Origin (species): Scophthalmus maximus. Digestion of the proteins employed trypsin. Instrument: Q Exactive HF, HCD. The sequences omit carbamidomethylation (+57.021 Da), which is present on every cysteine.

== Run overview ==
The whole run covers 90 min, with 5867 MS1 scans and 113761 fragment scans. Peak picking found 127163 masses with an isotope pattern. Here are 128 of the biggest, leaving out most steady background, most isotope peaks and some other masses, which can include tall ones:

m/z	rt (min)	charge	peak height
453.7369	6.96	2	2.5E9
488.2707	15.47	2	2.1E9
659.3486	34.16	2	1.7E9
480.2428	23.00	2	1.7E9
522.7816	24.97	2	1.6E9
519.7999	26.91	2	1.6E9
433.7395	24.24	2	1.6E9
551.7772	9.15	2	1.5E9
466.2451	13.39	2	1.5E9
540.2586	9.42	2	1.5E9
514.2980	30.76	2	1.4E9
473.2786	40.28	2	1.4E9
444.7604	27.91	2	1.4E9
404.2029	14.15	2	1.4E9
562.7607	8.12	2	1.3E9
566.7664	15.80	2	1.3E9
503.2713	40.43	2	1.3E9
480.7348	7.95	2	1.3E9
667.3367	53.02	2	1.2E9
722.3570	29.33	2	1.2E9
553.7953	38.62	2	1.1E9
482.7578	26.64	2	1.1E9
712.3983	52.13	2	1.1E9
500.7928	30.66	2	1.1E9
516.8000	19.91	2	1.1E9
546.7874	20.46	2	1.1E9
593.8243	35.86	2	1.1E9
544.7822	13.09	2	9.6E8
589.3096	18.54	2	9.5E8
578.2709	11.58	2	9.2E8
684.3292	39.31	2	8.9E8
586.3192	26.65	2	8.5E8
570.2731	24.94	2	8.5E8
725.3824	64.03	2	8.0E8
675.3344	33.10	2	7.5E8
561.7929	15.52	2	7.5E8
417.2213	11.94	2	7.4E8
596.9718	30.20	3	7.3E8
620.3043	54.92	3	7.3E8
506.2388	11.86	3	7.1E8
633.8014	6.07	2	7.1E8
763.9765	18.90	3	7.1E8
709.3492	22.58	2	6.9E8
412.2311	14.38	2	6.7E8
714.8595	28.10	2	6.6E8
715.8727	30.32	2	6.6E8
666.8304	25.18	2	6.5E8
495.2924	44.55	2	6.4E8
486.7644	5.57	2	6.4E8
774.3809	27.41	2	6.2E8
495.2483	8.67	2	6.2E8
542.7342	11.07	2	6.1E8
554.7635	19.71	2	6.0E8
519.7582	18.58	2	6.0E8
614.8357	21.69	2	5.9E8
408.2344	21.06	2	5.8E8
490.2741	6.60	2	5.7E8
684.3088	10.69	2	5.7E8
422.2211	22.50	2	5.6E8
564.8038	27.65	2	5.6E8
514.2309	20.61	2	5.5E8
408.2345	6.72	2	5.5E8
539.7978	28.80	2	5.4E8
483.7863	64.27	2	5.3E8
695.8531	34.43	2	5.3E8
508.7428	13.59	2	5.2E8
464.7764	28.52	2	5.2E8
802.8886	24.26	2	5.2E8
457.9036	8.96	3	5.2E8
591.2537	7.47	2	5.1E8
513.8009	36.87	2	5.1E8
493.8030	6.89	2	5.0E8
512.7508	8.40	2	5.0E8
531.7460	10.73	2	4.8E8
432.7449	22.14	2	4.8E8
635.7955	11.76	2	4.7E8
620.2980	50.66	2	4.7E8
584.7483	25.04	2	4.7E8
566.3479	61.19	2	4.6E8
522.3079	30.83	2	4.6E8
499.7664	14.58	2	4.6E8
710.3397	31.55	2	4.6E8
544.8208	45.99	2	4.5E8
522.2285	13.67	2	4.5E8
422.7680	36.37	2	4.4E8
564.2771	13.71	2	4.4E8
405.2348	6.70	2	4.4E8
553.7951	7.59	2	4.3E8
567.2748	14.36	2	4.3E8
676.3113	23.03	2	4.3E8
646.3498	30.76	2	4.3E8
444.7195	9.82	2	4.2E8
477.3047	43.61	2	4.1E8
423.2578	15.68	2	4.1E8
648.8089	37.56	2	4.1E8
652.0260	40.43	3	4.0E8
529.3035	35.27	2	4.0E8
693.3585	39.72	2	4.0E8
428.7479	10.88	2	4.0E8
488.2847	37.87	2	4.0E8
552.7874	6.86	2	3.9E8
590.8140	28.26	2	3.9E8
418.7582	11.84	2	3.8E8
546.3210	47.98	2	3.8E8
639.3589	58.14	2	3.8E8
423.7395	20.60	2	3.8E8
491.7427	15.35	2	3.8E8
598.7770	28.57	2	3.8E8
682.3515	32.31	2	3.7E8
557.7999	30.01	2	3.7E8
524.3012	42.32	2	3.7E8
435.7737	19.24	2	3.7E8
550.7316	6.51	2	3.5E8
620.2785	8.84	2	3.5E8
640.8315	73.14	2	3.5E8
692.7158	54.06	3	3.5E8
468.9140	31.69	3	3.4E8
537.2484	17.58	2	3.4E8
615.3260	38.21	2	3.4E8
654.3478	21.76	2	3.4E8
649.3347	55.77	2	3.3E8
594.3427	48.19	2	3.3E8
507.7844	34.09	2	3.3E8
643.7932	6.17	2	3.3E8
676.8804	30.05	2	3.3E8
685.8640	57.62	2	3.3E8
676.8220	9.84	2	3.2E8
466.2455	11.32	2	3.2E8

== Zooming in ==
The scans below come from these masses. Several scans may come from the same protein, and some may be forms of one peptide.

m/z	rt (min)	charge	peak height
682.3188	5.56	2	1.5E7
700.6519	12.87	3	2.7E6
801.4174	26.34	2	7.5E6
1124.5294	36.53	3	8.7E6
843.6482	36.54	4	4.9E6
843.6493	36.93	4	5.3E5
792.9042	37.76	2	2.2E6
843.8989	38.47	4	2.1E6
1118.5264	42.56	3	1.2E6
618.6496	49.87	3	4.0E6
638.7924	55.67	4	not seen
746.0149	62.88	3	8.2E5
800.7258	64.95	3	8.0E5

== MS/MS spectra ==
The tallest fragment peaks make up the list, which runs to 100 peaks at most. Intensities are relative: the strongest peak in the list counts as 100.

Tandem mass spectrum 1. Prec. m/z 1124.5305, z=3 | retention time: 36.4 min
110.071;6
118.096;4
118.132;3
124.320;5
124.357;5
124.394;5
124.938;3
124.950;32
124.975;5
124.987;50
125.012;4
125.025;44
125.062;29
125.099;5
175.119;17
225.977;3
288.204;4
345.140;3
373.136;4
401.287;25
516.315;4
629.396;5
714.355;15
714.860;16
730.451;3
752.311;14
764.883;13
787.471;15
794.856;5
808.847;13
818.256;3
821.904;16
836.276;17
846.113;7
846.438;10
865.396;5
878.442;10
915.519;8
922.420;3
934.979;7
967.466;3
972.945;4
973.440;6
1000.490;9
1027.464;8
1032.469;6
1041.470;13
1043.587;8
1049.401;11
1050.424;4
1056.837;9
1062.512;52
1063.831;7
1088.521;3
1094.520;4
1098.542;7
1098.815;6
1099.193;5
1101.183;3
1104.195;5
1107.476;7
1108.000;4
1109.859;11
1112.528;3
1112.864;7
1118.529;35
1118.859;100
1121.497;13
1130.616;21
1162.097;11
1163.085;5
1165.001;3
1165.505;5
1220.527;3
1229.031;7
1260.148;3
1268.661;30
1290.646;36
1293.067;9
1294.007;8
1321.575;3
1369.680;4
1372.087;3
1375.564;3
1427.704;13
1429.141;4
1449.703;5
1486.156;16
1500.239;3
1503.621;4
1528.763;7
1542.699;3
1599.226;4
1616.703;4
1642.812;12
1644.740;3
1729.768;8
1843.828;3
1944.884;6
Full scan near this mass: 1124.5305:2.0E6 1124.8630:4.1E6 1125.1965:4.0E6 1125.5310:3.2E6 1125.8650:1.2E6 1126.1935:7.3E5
Call: ADGETCSDGRPTQQLINTHCSQQGTLDILR
Assignment confidence: 99%
Lower-ranked matches: none close
From: Rhamnose-binding lectin (SMAX5B_014463, A0A2U9C1R9)
Explained peaks: y1 at 175.119, y2 at 288.204, y3 at 401.287, y4 at 516.315, y5 at 629.396, y6 at 730.451, y7 at 787.471, y8 at 915.519, y9 at 1043.587, y10 at 1130.616, y11 at 1290.646, y12 at 1427.704, y12^2+ at 714.355, y13 at 1528.763, y13^2+ at 764.883, y14 at 1642.812, y14^2+ at 821.904, y15^2+ at 878.442, y16^2+ at 934.979, y20^2+ at 1162.097, y22^2+ at 1268.661, y24^2+ at 1369.680, y25^2+ at 1449.703, y26^2+ at 1500.239, y28^3+ at 1062.512, b4 at 373.136, b8 at 836.276, b10 at 1049.401, b13 at 1375.564, b14 at 1503.621, b14^2+ at 752.311, b15 at 1616.703, b15^2+ at 808.847, b16 at 1729.768, b16^2+ at 865.396, b17 at 1843.828, b17^2+ at 922.420, b18 at 1944.884, b18^2+ at 972.945, b19^2+ at 1041.470, b20^2+ at 1121.497, b21^2+ at 1165.001, b22^2+ at 1229.031, b23^2+ at 1293.067, b24^2+ at 1321.575, b25^2+ at 1372.087, b27^2+ at 1486.156, b28^2+ at 1542.699, b29^2+ at 1599.226, y22-NH3^2+ at 1260.148, b8-H2O at 818.256, b19-H2O^2+ at 1032.469, b22-NH3^2+ at 1220.527, a4 at 345.140, parent-H2O^3+ at 1118.529, parent-NH3^3+ at 1118.859, immonium H at 110.071, y12^2+ isotope at 714.860, b18^2+ isotope at 973.440, b21^2+ isotope at 1165.505

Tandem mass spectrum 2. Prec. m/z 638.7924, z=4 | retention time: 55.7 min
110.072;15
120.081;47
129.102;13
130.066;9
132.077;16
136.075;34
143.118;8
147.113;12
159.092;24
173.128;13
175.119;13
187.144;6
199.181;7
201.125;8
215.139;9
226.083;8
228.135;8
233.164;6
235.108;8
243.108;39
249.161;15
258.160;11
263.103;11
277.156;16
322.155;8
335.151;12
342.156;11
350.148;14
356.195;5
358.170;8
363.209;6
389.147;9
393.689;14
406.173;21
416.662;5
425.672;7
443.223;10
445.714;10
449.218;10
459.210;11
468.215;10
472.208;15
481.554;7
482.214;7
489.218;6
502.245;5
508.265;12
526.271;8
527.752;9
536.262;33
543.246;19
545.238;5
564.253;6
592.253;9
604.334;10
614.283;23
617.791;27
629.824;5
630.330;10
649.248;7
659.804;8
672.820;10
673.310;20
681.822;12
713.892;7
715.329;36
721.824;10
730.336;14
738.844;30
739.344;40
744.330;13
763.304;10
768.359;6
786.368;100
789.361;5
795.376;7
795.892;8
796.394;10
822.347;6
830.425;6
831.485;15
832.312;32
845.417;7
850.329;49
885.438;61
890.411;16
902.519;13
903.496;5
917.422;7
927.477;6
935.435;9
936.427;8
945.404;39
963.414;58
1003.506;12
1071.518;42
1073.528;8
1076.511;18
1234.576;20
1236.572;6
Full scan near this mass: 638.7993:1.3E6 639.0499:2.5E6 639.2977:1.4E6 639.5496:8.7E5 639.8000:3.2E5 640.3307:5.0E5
Call: GFHFCGGSLINQYWVATAAHCR
Assignment confidence: 90%
Lower-ranked matches: none close
From: Chymotrypsin-like (LOC118300596, A0A8D2ZEY3)
Explained peaks: y1 at 175.119, y2 at 335.151, y3 at 472.208, y4 at 543.246, y5 at 614.283, y6 at 715.329, y6^2+ at 358.170, y7 at 786.368, y7^2+ at 393.689, y8 at 885.438, y8^2+ at 443.223, y9 at 1071.518, y9^2+ at 536.262, y10 at 1234.576, y10^2+ at 617.791, y11^2+ at 681.822, y12^2+ at 738.844, y13^2+ at 795.376, b3 at 342.156, b4 at 489.218, b5 at 649.248, b7 at 763.304, b8 at 850.329, b8^2+ at 425.672, b9 at 963.414, b9^2+ at 482.214, b10 at 1076.511, b12^2+ at 659.804, y7-H2O at 768.359, y9-NH3^2+ at 527.752, y11-H2O^2+ at 672.820, y11-NH3^2+ at 673.310, y12-NH3^2+ at 730.336, b8-H2O at 832.312, b8-H2O^2+ at 416.662, b9-H2O at 945.404, internal SL-CO at 173.128, internal SL at 201.125, internal IN at 228.135, internal NQ at 243.108, internal YW-CO at 322.155, internal YW at 350.148, internal INQ at 356.195, internal NQY at 406.173, internal YWV at 449.218, internal NQYW at 592.253, immonium H at 110.072, immonium F at 120.081, immonium Y at 136.075, immonium W at 159.092, y12^2+ isotope at 739.344

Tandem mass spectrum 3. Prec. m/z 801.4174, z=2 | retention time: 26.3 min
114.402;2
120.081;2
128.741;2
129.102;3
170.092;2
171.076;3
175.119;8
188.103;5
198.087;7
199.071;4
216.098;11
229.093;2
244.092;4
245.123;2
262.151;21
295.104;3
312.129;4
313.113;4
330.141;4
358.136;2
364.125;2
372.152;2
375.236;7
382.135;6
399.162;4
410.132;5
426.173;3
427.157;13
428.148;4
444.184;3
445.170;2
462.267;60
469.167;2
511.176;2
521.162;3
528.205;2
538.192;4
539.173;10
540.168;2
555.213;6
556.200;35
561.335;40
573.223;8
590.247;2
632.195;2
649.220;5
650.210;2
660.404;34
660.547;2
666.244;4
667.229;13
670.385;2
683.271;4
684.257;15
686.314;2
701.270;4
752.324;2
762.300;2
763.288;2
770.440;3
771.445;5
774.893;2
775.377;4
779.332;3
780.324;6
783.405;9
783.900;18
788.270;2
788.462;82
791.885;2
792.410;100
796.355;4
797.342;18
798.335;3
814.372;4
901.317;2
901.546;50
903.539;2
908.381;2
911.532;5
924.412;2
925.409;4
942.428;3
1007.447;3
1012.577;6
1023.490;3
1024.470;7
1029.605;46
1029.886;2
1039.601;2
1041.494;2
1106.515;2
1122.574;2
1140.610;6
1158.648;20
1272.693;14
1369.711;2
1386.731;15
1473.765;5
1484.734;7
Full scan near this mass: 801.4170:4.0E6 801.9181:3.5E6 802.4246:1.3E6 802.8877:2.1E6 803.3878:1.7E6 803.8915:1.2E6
Call: QSNNEQIQVVSISR
Assignment confidence: 99%
Lower-ranked matches: none close
From: Chymotrypsin-like (LOC118300596, A0A8D2ZEY3)
Explained peaks: y1 at 175.119, y2 at 262.151, y3 at 375.236, y4 at 462.267, y5 at 561.335, y6 at 660.404, y7 at 788.462, y8 at 901.546, y9 at 1029.605, y10 at 1158.648, y11 at 1272.693, y12 at 1386.731, y13 at 1473.765, b2 at 216.098, b3 at 330.141, b4 at 444.184, b5 at 573.223, b7 at 814.372, b8 at 942.428, b9 at 1041.494, y2-NH3 at 245.123, y9-NH3 at 1012.577, y12-NH3 at 1369.711, b2-H2O at 198.087, b2-NH3 at 199.071, b3-H2O at 312.129, b3-NH3 at 313.113, b4-H2O at 426.173, b4-NH3 at 427.157, b5-H2O at 555.213, b5-NH3 at 556.200, b6-H2O at 683.271, b6-NH3 at 684.257, b7-H2O at 796.355, b7-NH3 at 797.342, b8-H2O at 924.412, b8-NH3 at 925.409, b9-H2O at 1023.490, b9-NH3 at 1024.470, a2 at 188.103, parent-H2O^2+ at 792.410, internal NN at 229.093, internal NE at 244.092, internal NNE at 358.136, internal NEQ at 372.152, internal SNNE at 445.170

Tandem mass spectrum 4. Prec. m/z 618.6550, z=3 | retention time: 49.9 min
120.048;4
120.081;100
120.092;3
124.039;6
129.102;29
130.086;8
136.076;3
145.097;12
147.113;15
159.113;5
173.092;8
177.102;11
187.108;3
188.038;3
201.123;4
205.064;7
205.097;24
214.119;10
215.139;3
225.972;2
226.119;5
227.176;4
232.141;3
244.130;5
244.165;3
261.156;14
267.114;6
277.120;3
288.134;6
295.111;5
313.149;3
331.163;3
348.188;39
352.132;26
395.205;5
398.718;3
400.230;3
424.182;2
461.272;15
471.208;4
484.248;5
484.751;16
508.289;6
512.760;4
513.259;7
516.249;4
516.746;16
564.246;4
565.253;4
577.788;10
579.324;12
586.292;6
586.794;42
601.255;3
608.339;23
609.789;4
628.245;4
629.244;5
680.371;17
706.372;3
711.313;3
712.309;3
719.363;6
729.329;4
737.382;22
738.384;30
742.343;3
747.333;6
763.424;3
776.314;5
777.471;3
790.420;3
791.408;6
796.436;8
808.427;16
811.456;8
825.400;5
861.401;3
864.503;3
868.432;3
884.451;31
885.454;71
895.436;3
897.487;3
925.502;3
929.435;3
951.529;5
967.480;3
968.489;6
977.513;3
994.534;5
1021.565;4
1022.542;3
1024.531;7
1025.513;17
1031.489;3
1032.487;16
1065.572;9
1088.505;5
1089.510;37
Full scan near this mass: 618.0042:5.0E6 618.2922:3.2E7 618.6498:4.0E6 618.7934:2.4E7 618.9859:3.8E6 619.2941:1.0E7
Call: LSCETGVISVQTALYGR
Assignment confidence: 90%
Lower-ranked matches: none close
From: Rhamnose-binding lectin (SMAX5B_014463, A0A2U9C1R9)
Explained peaks: y2 at 232.141, y3 at 395.205, y4 at 508.289, y5 at 579.324, y6 at 680.371, y7 at 808.427, y9 at 994.534, b2 at 201.123, b7 at 747.333, y7-H2O at 790.420, y7-NH3 at 791.408, y9-NH3 at 977.513, y14-H2O^2+ at 738.384, b7-H2O at 729.329, b9-H2O at 929.435, immonium Y at 136.076

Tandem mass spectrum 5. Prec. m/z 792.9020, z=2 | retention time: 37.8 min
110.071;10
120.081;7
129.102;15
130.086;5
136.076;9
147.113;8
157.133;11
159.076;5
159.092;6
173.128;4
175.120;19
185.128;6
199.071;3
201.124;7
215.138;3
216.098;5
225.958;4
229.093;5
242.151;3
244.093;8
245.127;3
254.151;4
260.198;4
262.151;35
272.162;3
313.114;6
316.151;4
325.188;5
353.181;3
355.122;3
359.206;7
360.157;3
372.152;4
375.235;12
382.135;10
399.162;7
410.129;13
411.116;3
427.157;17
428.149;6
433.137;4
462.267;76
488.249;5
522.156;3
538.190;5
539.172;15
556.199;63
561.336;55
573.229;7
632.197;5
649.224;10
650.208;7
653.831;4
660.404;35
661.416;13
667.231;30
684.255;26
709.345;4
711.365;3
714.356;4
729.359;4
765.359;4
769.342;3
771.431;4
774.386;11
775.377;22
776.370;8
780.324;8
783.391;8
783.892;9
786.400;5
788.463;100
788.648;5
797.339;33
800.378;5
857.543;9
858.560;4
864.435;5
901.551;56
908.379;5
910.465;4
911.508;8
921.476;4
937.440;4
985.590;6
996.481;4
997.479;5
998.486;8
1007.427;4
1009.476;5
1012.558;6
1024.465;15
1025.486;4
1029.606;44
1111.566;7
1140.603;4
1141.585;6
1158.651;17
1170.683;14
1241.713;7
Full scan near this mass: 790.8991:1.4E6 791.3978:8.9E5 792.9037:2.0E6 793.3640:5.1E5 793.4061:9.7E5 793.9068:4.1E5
Relative to scan 3, the neutral mass is about 17.03 Da lighter. Recurring here: scan 3's y3, y4, y5, y6, y7, y8, y9 and y10. Moved by the same mass: scan 3's b2 to 199.071, b3 to 313.114, b4 to 427.157, b5 to 556.199, b7 to 797.339.
Call: (-17.03)-QSNNEQIQVVSISR
Assignment confidence: 99%
Lower-ranked matches: none close
From: Chymotrypsin-like (LOC118300596, A0A8D2ZEY3)
Explained peaks: y1 at 175.120, y2 at 262.151, y3 at 375.235, y4 at 462.267, y5 at 561.336, y6 at 660.404, y7 at 788.463, y8 at 901.551, y9 at 1029.606, y10 at 1158.651, b2 at 199.071, b3 at 313.114, b4 at 427.157, b5 at 556.199, b6 at 684.255, b7 at 797.339, b9 at 1024.465, y2-NH3 at 245.127, y7-NH3 at 771.431, b4-NH3 at 410.129, b5-H2O at 538.190, b5-NH3 at 539.172, b6-NH3 at 667.231, b8-NH3 at 908.379, a4 at 399.162, a7 at 769.342, a9 at 996.481, parent-H2O^2+ at 783.892, internal SI-CO at 173.128, internal SI at 201.124, internal NE-CO at 216.098, internal NN at 229.093, internal QI at 242.151, internal NE at 244.093, internal NEQ at 372.152

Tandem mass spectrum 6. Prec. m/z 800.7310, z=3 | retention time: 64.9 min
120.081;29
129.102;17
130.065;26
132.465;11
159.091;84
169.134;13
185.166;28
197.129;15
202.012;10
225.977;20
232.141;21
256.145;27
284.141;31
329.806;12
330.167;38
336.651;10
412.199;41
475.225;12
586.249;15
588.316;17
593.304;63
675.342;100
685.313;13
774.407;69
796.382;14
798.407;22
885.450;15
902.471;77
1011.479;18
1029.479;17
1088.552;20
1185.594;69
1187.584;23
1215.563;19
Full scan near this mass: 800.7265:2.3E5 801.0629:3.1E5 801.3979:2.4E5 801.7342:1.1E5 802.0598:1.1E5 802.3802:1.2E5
Call: IVN(+0.98)GENAVSGSWPWQVSLQDGR
Assignment confidence: 65%
Lower-ranked matches: IVNGEN(+0.98)AVSGSWPWQVSLQDGR 20%; IVNGENAVSGSWPWQVSLQDGR picked at isotope +1 5%
From: Chymotrypsin-like (LOC118300596, A0A8D2ZEY3)
Explained peaks for the first candidate: y2 at 232.141, y4 at 475.225, y5 at 588.316, y6 at 675.342, y7 at 774.407, y8 at 902.471, y9 at 1088.552, y10 at 1185.594, y10^2+ at 593.304, b8 at 798.407, b11 at 1029.479, b12 at 1215.563, y8-NH3 at 885.450, b11-H2O at 1011.479, a2 at 185.166, internal WP-CO at 256.145, internal WP at 284.141, internal PWQ at 412.199, immonium W at 159.091

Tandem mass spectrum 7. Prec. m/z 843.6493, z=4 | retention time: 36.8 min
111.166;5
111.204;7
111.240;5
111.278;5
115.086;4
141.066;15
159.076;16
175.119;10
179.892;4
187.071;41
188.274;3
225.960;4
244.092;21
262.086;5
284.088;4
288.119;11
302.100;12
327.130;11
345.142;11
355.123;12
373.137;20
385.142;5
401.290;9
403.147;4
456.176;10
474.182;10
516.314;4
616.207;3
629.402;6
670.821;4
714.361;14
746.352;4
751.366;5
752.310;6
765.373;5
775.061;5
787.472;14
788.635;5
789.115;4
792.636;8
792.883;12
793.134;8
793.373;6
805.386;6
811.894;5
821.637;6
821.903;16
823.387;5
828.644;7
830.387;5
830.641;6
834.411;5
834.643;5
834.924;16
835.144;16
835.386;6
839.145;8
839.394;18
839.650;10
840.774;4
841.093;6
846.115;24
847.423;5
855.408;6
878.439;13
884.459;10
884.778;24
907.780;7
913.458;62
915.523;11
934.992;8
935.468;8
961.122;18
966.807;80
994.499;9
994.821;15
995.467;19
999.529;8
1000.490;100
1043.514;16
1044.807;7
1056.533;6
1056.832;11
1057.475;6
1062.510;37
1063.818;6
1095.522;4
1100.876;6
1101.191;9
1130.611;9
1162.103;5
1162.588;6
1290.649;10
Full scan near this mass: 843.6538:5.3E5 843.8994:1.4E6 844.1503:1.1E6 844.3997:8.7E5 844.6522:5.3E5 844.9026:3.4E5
Same neutral mass as scan 1, in a different charge state and at about the same time. Recurring here: scan 1's y10, y11, y12^2+, y14^2+, y15^2+, y16^2+, y20^2+ and y28^3+.
Call: ADGETCSDGRPTQQLINTHCSQQGTLDILR
Assignment confidence: 99%
Lower-ranked matches: none close
From: Rhamnose-binding lectin (SMAX5B_014463, A0A2U9C1R9)
Explained peaks: y1 at 175.119, y3 at 401.290, y4 at 516.314, y5 at 629.402, y7 at 787.472, y8 at 915.523, y10 at 1130.611, y11 at 1290.649, y12^2+ at 714.361, y14^2+ at 821.903, y15^2+ at 878.439, y16^2+ at 934.992, y20^2+ at 1162.103, y20^3+ at 775.061, y22^3+ at 846.115, y23^3+ at 884.459, y24^3+ at 913.458, y25^3+ at 966.807, y26^3+ at 1000.490, y27^3+ at 1043.514, y28^3+ at 1062.510, b2 at 187.071, b3 at 244.092, b4 at 373.137, b5 at 474.182, b14^2+ at 752.310, b4-H2O at 355.123, b5-H2O at 456.176, b6-H2O at 616.207, a2 at 159.076, a4 at 345.142, parent-H2O^4+ at 839.145, parent-NH3^4+ at 839.394, internal TC at 262.086, internal DGE-H2O at 284.088, internal GET at 288.119, internal DGE at 302.100, internal DGET at 403.147, parent-NH3^4+ isotope at 839.650

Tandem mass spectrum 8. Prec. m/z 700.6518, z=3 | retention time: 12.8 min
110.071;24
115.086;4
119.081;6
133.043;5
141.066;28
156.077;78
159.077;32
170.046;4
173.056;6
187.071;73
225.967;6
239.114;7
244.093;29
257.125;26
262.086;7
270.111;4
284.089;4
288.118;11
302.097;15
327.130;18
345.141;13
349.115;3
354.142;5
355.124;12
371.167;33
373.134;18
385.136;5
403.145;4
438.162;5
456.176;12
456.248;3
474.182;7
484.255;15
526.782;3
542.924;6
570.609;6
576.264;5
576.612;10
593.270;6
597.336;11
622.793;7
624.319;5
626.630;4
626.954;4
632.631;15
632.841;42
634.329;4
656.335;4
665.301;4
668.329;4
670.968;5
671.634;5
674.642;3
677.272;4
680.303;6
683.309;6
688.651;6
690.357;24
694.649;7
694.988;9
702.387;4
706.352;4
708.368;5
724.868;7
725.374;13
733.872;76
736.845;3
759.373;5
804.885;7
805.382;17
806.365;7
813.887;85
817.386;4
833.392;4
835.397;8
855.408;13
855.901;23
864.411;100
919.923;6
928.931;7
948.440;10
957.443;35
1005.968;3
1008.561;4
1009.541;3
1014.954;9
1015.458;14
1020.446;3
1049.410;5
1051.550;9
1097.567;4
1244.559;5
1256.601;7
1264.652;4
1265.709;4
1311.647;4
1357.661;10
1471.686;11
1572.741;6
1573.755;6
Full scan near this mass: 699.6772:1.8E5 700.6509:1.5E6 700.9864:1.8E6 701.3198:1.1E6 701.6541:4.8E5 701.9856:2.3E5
Compared with scan 7, the neutral mass is about 1271.63 Da lighter. The peaks in common include scan 7's b2, b3, b4 and b5.
Call: ADGETCSDGRPTQQLINTH
Assignment confidence: 99%
Lower-ranked matches: none close
From: Rhamnose-binding lectin (SMAX5B_014463, A0A2U9C1R9)
Explained peaks: y1 at 156.077, y2 at 257.125, y3 at 371.167, y4 at 484.255, y5 at 597.336, y9 at 1051.550, y11^2+ at 632.841, y12^2+ at 690.357, y13^2+ at 733.872, y14^2+ at 813.887, y15^2+ at 864.411, y16^2+ at 928.931, y17^2+ at 957.443, y18^2+ at 1014.954, b2 at 187.071, b3 at 244.093, b4 at 373.134, b5 at 474.182, y2-H2O at 239.114, y3-NH3 at 354.142, y6-NH3 at 708.368, y13-H2O^2+ at 724.868, y14-H2O^2+ at 804.885, y15-H2O^2+ at 855.408, y15-NH3^2+ at 855.901, y16-H2O^2+ at 919.923, y17-H2O^2+ at 948.440, b4-H2O at 355.124, b5-H2O at 456.176, a2 at 159.077, a4 at 345.141, parent-H2O^3+ at 694.649, internal DG at 173.056, internal TC at 262.086, internal GET-H2O at 270.111, internal DGE-H2O at 284.089, internal GET at 288.118, internal DGE at 302.097, internal TCS at 349.115, internal DGET at 403.145, immonium H at 110.071, immonium C(cam) at 133.043, parent-H2O^3+ isotope at 694.988, y18^2+ isotope at 1015.458

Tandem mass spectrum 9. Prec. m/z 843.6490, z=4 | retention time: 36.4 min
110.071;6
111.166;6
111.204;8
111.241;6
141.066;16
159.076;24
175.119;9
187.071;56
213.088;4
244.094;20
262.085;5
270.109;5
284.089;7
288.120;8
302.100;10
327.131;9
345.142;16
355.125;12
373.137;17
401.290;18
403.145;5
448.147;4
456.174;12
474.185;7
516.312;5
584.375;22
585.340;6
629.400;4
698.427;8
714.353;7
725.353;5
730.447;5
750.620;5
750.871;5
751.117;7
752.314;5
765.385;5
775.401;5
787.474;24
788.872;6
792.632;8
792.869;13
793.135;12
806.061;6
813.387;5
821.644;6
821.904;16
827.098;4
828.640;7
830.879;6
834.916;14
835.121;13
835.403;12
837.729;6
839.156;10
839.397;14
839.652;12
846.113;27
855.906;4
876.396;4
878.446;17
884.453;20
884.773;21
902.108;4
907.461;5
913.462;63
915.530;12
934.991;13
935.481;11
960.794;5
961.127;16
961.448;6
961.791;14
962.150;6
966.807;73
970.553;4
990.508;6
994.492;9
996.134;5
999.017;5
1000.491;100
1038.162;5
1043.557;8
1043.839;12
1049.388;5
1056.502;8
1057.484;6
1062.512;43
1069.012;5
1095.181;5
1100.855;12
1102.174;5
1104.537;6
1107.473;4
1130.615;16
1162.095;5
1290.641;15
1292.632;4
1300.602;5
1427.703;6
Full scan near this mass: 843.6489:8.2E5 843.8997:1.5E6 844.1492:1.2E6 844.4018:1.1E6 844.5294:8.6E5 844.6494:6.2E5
The same precursor as scan 7 and at about the same time. The peaks in common include that scan's y16^2+, y20^2+, y22^3+, y23^3+, y24^3+, y25^3+, y26^3+ and y28^3+.
Call: ADGETCSDGRPTQQLINTHCSQQGTLDILR
Assignment confidence: 99%
Lower-ranked matches: none close
From: Rhamnose-binding lectin (SMAX5B_014463, A0A2U9C1R9)
Explained peaks: y1 at 175.119, y3 at 401.290, y4 at 516.312, y5 at 629.400, y6 at 730.447, y7 at 787.474, y8 at 915.530, y10 at 1130.615, y11 at 1290.641, y12 at 1427.703, y12^2+ at 714.353, y14^2+ at 821.904, y15^2+ at 878.446, y16^2+ at 934.991, y17^2+ at 999.017, y20^2+ at 1162.095, y21^3+ at 827.098, y22^3+ at 846.113, y23^3+ at 884.453, y24^3+ at 913.462, y25^3+ at 966.807, y26^3+ at 1000.491, y28^3+ at 1062.512, y29^3+ at 1100.855, b2 at 187.071, b3 at 244.094, b4 at 373.137, b5 at 474.185, b10 at 1049.388, b14^2+ at 752.314, y14-NH3^2+ at 813.387, y17-NH3^2+ at 990.508, b4-H2O at 355.125, b5-H2O at 456.174, a2 at 159.076, a4 at 345.142, parent-H2O^4+ at 839.156, parent-NH3^4+ at 839.397, internal TC at 262.085, internal GET-H2O at 270.109, internal DGE-H2O at 284.089, internal GET at 288.120, internal DGE at 302.100, internal DGET at 403.145, immonium H at 110.071, parent-NH3^4+ isotope at 839.652

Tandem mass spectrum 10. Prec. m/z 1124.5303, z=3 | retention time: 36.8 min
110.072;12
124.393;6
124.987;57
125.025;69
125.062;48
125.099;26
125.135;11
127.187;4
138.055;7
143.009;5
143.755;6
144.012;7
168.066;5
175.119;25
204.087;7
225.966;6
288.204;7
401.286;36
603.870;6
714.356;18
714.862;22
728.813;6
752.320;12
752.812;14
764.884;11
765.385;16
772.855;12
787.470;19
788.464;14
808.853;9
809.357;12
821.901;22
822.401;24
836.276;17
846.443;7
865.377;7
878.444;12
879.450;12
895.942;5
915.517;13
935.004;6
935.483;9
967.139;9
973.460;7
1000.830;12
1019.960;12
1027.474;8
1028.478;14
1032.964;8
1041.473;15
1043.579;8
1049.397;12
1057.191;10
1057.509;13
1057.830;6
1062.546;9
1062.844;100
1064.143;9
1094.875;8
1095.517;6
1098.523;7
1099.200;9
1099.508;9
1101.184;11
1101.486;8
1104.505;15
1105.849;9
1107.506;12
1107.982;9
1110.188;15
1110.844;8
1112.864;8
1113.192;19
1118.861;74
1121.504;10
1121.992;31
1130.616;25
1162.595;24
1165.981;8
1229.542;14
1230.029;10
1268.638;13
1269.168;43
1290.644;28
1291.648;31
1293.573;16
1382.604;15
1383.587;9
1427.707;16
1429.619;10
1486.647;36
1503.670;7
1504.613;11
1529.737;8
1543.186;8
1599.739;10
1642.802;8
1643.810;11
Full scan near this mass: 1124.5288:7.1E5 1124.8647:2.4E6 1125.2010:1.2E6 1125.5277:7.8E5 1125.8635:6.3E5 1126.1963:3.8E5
The same precursor as scan 1 and at about the same time. The peaks in common include that scan's y11, y12, y12^2+, y13^2+, y14, y14^2+, y15^2+ and y22^2+.
Call: ADGETCSDGRPTQQLINTHCSQQGTLDILR
Assignment confidence: 99%
Lower-ranked matches: none close
From: Rhamnose-binding lectin (SMAX5B_014463, A0A2U9C1R9)
Explained peaks: y1 at 175.119, y2 at 288.204, y3 at 401.286, y7 at 787.470, y8 at 915.517, y9 at 1043.579, y10 at 1130.616, y11 at 1290.644, y12 at 1427.707, y12^2+ at 714.356, y13^2+ at 764.884, y14 at 1642.802, y14^2+ at 821.901, y15^2+ at 878.444, y16^2+ at 935.004, y22^2+ at 1268.638, b8 at 836.276, b10 at 1049.397, b14^2+ at 752.320, b15^2+ at 808.853, b19^2+ at 1041.473, b20^2+ at 1121.504, b19-NH3^2+ at 1032.964, parent-NH3^3+ at 1118.861, immonium H at 110.072, y12^2+ isotope at 714.862, y13^2+ isotope at 765.385, b15^2+ isotope at 809.357, y14^2+ isotope at 822.401, y11 isotope at 1291.648, y14 isotope at 1643.810

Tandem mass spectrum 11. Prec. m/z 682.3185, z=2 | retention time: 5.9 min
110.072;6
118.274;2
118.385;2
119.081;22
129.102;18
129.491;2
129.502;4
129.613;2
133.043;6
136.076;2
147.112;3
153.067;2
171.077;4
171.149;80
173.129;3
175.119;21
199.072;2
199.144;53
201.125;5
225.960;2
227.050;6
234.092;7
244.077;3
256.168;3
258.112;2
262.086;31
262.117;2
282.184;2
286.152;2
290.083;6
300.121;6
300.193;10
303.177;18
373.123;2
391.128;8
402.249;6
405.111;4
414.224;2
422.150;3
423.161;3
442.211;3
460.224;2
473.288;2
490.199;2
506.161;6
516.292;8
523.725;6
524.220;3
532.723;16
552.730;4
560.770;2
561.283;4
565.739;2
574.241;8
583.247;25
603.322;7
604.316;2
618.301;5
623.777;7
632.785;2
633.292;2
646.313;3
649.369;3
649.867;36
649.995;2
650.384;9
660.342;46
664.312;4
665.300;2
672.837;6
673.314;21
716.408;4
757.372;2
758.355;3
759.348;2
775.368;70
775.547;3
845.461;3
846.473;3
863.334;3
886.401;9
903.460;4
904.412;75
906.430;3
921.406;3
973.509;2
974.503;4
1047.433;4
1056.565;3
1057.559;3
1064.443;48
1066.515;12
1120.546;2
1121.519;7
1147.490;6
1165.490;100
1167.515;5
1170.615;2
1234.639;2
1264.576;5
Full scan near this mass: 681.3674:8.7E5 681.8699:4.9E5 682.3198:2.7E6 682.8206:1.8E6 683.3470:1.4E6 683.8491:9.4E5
Call: VVTCEDGSNVQR
Assignment confidence: 99%
Lower-ranked matches: none close
From: Rhamnose-binding lectin (SMAX5B_014463, A0A2U9C1R9)
Explained peaks: y1 at 175.119, y2 at 303.177, y3 at 402.249, y4 at 516.292, y5 at 603.322, y6 at 660.342, y7 at 775.368, y8 at 904.412, y9 at 1064.443, y9^2+ at 532.723, y10 at 1165.490, y10^2+ at 583.247, y11^2+ at 632.785, b2 at 199.144, b3 at 300.193, b4 at 460.224, y2-NH3 at 286.152, y8-H2O at 886.401, y9-H2O^2+ at 523.725, y10-H2O at 1147.490, y10-H2O^2+ at 574.241, y11-H2O^2+ at 623.777, b3-H2O at 282.184, b4-H2O at 442.211, a2 at 171.149, parent-H2O^2+ at 673.314, internal VT-CO at 173.129, internal VT at 201.125, internal TC-CO at 234.092, internal TC-H2O at 244.077, internal TC at 262.086, internal CE at 290.083, internal TCE at 391.128, internal CED at 405.111, internal VTCE at 490.199, immonium C(cam) at 133.043

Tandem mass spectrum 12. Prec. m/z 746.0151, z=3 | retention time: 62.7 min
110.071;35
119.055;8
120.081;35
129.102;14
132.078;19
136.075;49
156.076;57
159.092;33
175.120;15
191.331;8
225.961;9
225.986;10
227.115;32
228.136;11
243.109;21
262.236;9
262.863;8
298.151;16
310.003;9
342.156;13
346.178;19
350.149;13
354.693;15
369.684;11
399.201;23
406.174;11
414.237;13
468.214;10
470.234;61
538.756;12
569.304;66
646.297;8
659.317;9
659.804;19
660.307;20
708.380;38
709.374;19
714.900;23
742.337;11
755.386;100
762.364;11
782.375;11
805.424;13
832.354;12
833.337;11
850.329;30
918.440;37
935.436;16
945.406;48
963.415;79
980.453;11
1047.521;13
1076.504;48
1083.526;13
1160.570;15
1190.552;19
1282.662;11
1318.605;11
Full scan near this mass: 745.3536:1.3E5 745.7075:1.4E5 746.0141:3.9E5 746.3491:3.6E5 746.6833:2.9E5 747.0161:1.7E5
Compared with scan 2, this peptide measures about 316.12 Da lighter. Shared peaks include scan 2's b3, b8, b9, b10 and b12^2+. Moved by the same mass: scan 2's y6 to 399.201 (y4 here), y9 to 755.386 (y7 here), y10 to 918.440 (y8 here).
Call: GFHFCGGSLINQYWVATAAH
Assignment confidence: 99%
Lower-ranked matches: none close
From: Chymotrypsin-like (LOC118300596, A0A8D2ZEY3)
Explained peaks: y1 at 156.076, y2 at 227.115, y3 at 298.151, y4 at 399.201, y5 at 470.234, y6 at 569.304, y7 at 755.386, y8 at 918.440, y10 at 1160.570, b3 at 342.156, b8 at 850.329, b9 at 963.415, b10 at 1076.504, b10^2+ at 538.756, b11 at 1190.552, b12 at 1318.605, b12^2+ at 659.804, b9-H2O at 945.406, internal IN at 228.136, internal NQ at 243.109, internal YW at 350.149, internal NQY at 406.174, immonium H at 110.071, immonium F at 120.081, immonium Y at 136.075, immonium W at 159.092, b12^2+ isotope at 660.307

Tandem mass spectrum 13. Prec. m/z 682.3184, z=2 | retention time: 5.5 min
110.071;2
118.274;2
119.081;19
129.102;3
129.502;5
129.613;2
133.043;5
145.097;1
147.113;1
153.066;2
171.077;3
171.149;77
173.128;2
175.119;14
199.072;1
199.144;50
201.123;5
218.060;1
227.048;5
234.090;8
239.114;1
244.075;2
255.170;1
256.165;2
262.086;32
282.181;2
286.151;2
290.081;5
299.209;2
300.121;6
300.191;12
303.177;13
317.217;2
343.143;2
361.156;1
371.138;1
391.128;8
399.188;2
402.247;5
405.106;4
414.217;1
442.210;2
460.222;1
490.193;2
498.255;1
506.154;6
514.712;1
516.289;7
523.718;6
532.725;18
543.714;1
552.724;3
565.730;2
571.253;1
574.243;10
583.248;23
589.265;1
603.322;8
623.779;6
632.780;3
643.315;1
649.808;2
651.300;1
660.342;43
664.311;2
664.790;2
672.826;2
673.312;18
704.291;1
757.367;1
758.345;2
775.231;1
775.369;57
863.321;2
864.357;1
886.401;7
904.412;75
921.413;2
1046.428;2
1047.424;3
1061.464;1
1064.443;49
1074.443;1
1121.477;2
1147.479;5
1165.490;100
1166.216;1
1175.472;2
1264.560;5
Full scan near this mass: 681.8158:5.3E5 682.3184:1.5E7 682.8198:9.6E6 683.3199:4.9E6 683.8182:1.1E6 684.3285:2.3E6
The same precursor as scan 11 and at about the same time. The peaks in common include scan 11's y6, y7, y8, y9, y9^2+, y10, y10^2+ and y11^2+.
Call: VVTCEDGSNVQR
Assignment confidence: 99%
Lower-ranked matches: none close
From: Rhamnose-binding lectin (SMAX5B_014463, A0A2U9C1R9)
Explained peaks: y1 at 175.119, y2 at 303.177, y3 at 402.247, y4 at 516.289, y5 at 603.322, y6 at 660.342, y7 at 775.369, y8 at 904.412, y9 at 1064.443, y9^2+ at 532.725, y10 at 1165.490, y10^2+ at 583.248, y11 at 1264.560, y11^2+ at 632.780, b2 at 199.144, b3 at 300.191, b4 at 460.222, b5 at 589.265, b6 at 704.291, b10 at 1061.464, y2-NH3 at 286.151, y6-NH3 at 643.315, y7-NH3 at 758.345, y8-H2O at 886.401, y9-H2O at 1046.428, y9-NH3 at 1047.424, y9-H2O^2+ at 523.718, y10-H2O at 1147.479, y10-H2O^2+ at 574.243, y11-H2O^2+ at 623.779, b3-H2O at 282.181, b4-H2O at 442.210, b5-H2O at 571.253, a2 at 171.149, parent-H2O^2+ at 673.312, internal VT-CO at 173.128, internal VT at 201.123, internal TC-CO at 234.090, internal TC-H2O at 244.075, internal TC at 262.086, internal CE at 290.081, internal VTC-H2O at 343.143, internal VTC at 361.156, internal TCE at 391.128, internal CED at 405.106, internal VTCE at 490.193, internal TCED at 506.154, immonium C(cam) at 133.043

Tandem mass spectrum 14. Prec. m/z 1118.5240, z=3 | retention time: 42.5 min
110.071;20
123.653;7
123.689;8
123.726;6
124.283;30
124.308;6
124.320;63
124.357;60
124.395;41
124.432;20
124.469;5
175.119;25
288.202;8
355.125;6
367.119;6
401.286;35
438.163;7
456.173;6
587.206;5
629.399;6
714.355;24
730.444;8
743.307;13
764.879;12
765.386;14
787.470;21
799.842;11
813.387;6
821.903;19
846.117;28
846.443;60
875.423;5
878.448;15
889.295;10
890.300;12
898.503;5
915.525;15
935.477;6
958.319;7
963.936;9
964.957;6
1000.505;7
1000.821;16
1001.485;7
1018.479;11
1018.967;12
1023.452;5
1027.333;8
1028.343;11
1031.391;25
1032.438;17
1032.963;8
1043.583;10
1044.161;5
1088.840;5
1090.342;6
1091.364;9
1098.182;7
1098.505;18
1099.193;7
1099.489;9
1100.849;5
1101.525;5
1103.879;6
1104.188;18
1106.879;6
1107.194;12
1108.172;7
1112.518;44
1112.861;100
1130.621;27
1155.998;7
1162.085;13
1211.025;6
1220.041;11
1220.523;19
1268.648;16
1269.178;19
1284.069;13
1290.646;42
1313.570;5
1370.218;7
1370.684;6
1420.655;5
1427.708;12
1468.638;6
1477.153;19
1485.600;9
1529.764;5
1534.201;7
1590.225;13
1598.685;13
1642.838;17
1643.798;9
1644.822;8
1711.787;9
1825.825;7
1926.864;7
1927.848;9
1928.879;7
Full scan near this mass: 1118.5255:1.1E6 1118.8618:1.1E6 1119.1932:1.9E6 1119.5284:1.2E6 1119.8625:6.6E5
Call: AD(-18.01)GETCSDGRPTQQLINTHCSQQGTLDILR
Assignment confidence: 40%
Lower-ranked matches: ADGET(-18.01)CSDGRPTQQLINTHCSQQGTLDILR 25%; ADGE(-18.01)TCSDGRPTQQLINTHCSQQGTLDILR 20%
From: Rhamnose-binding lectin (SMAX5B_014463, A0A2U9C1R9)
Explained peaks for the first candidate: y1 at 175.119, y2 at 288.202, y3 at 401.286, y5 at 629.399, y6 at 730.444, y7 at 787.470, y8 at 915.525, y9 at 1043.583, y10 at 1130.621, y11 at 1290.646, y12 at 1427.708, y12^2+ at 714.355, y13^2+ at 764.879, y14^2+ at 821.903, y15^2+ at 878.448, y20^2+ at 1162.085, y22^2+ at 1268.648, b4 at 355.125, b5 at 456.173, b10 at 1031.391, b14 at 1485.600, b14^2+ at 743.307, b15 at 1598.685, b15^2+ at 799.842, b16 at 1711.787, b17 at 1825.825, b18 at 1926.864, b18^2+ at 963.936, b21^2+ at 1155.998, b22^2+ at 1220.041, b23^2+ at 1284.069, b27^2+ at 1477.153, b29^2+ at 1590.225, y8-NH3 at 898.503, y14-NH3^2+ at 813.387, b5-H2O at 438.163, b19-H2O^2+ at 1023.452, b22-H2O^2+ at 1211.025, b27-NH3^2+ at 1468.638, parent-H2O^3+ at 1112.518, parent-NH3^3+ at 1112.861, immonium H at 110.071, y13^2+ isotope at 765.386

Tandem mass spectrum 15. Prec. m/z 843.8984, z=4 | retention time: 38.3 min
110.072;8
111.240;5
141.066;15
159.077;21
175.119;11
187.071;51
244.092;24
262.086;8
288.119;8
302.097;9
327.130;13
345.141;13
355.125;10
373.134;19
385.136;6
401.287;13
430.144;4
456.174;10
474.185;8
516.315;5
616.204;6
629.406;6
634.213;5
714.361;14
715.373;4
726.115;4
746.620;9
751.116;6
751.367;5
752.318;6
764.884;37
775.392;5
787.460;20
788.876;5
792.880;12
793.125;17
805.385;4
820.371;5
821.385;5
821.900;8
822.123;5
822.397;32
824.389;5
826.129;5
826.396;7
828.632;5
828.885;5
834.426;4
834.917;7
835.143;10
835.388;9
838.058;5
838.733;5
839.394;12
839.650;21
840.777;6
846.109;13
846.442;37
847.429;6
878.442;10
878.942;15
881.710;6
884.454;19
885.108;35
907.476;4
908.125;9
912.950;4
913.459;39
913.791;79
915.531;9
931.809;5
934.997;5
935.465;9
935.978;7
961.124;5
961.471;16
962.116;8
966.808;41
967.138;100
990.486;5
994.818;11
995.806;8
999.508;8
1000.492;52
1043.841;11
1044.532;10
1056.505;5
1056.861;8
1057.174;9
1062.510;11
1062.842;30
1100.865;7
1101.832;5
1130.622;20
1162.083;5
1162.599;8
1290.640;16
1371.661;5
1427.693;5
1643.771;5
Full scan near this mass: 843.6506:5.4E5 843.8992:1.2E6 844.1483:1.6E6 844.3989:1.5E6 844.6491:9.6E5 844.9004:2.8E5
Against scan 1, this peptide measures about 0.99 Da heavier. The peaks in common include scan 1's y5, y7, y8, y10, y11, y12, y12^2+ and y13^2+. Shifted by that mass, divided by the ion's charge: that scan's y14 to 1643.771, y14^2+ to 822.397, y15^2+ to 878.942, y16^2+ to 935.465, y20^2+ to 1162.599.
Call: ADGETCSDGRPTQQLIN(+0.98)THCSQQGTLDILR
Assignment confidence: 80%
Lower-ranked matches: ADGETCSDGRPTQQLINTHCSQQGTLDILR picked at isotope +1 15%
From: Rhamnose-binding lectin (SMAX5B_014463, A0A2U9C1R9)
Explained peaks for the first candidate: y1 at 175.119, y3 at 401.287, y4 at 516.315, y5 at 629.406, y7 at 787.460, y8 at 915.531, y10 at 1130.622, y11 at 1290.640, y12 at 1427.693, y12^2+ at 714.361, y13^2+ at 764.884, y14 at 1643.771, y14^2+ at 822.397, y15^2+ at 878.942, y16^2+ at 935.465, y17^2+ at 999.508, y20^2+ at 1162.599, y20^3+ at 775.392, y22^3+ at 846.442, y24^3+ at 913.791, y25^3+ at 967.138, y27^3+ at 1043.841, y28^3+ at 1062.842, b2 at 187.071, b3 at 244.092, b4 at 373.134, b5 at 474.185, b6 at 634.213, b14^2+ at 752.318, b24^3+ at 881.710, y17-H2O^2+ at 990.486, b4-H2O at 355.125, b5-H2O at 456.174, b6-H2O at 616.204, a2 at 159.077, a4 at 345.141, parent-H2O^4+ at 839.394, parent-NH3^4+ at 839.650, internal TC at 262.086, internal GET at 288.119, internal DGE at 302.097, immonium H at 110.072

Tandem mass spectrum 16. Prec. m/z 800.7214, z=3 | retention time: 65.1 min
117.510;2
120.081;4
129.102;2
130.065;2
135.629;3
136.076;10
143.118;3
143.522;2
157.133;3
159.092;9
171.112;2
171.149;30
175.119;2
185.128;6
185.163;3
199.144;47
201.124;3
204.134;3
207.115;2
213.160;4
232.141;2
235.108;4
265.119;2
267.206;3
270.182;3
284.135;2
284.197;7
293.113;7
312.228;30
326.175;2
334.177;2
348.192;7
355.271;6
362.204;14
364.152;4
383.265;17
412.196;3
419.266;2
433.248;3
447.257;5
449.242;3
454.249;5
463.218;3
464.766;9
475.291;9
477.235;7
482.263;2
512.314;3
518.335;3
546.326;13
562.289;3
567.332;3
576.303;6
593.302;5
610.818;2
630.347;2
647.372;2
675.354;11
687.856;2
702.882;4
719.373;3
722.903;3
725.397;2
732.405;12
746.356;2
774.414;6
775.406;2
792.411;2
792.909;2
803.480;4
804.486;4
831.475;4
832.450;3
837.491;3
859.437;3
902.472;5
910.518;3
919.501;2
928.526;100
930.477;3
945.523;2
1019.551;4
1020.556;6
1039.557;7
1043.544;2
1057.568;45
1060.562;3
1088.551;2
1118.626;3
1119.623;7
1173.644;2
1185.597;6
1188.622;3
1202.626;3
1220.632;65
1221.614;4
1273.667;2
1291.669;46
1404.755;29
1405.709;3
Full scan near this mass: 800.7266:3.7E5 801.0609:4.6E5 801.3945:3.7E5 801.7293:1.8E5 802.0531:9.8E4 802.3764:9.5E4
Call: IVN(+0.98)GENAVSGSWPWQVSLQDGR
Assignment confidence: 30%
Lower-ranked matches: IVNGEN(+0.98)AVSGSWPWQVSLQDGR 10%
From: Chymotrypsin-like (LOC118300596, A0A8D2ZEY3), if the peptide is right
Explained peaks for the first candidate: y1 at 175.119, y2 at 232.141, y7 at 774.414, y8 at 902.472, y9 at 1088.551, y10 at 1185.597, y10^2+ at 593.302, b2 at 213.160, a2 at 185.163, immonium W at 159.092

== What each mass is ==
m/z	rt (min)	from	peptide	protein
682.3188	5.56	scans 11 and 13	VVTCEDGSNVQR	Rhamnose-binding lectin (A0A2U9C1R9)
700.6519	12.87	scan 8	ADGETCSDGRPTQQLINTH	Rhamnose-binding lectin (A0A2U9C1R9)
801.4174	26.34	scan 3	QSNNEQIQVVSISR	Chymotrypsin-like (A0A8D2ZEY3)
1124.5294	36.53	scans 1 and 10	ADGETCSDGRPTQQLINTHCSQQGTLDILR	Rhamnose-binding lectin (A0A2U9C1R9)
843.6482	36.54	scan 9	ADGETCSDGRPTQQLINTHCSQQGTLDILR	Rhamnose-binding lectin (A0A2U9C1R9)
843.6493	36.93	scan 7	ADGETCSDGRPTQQLINTHCSQQGTLDILR	Rhamnose-binding lectin (A0A2U9C1R9)
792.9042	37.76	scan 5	(-17.03)-QSNNEQIQVVSISR	Chymotrypsin-like (A0A8D2ZEY3)
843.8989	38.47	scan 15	ADGETCSDGRPTQQLIN(+0.98)THCSQQGTLDILR (uncertain)	Rhamnose-binding lectin (A0A2U9C1R9)
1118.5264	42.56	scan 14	AD(-18.01)GETCSDGRPTQQLINTHCSQQGTLDILR (site uncertain)	Rhamnose-binding lectin (A0A2U9C1R9)
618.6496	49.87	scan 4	LSCETGVISVQTALYGR	Rhamnose-binding lectin (A0A2U9C1R9)
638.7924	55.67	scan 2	GFHFCGGSLINQYWVATAAHCR	Chymotrypsin-like (A0A8D2ZEY3)
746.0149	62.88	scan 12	GFHFCGGSLINQYWVATAAH	Chymotrypsin-like (A0A8D2ZEY3)
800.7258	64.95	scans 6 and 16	IVN(+0.98)GENAVSGSWPWQVSLQDGR (uncertain)	Chymotrypsin-like (A0A8D2ZEY3)

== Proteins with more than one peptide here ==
- Scans 1, 4, 7, 8, 9, 10, 11, 13, 14 and 15: 4 peptides of Rhamnose-binding lectin (SMAX5B_014463, A0A2U9C1R9). These scans cover residues 49-107 of its 244 residues.
- Scans 2, 3, 5, 6 and 12: 4 peptides of Chymotrypsin-like (LOC118300596, A0A8D2ZEY3). These scans cover residues 34-77 and 93-106 of its 240 residues. Scan 16 may belong here too.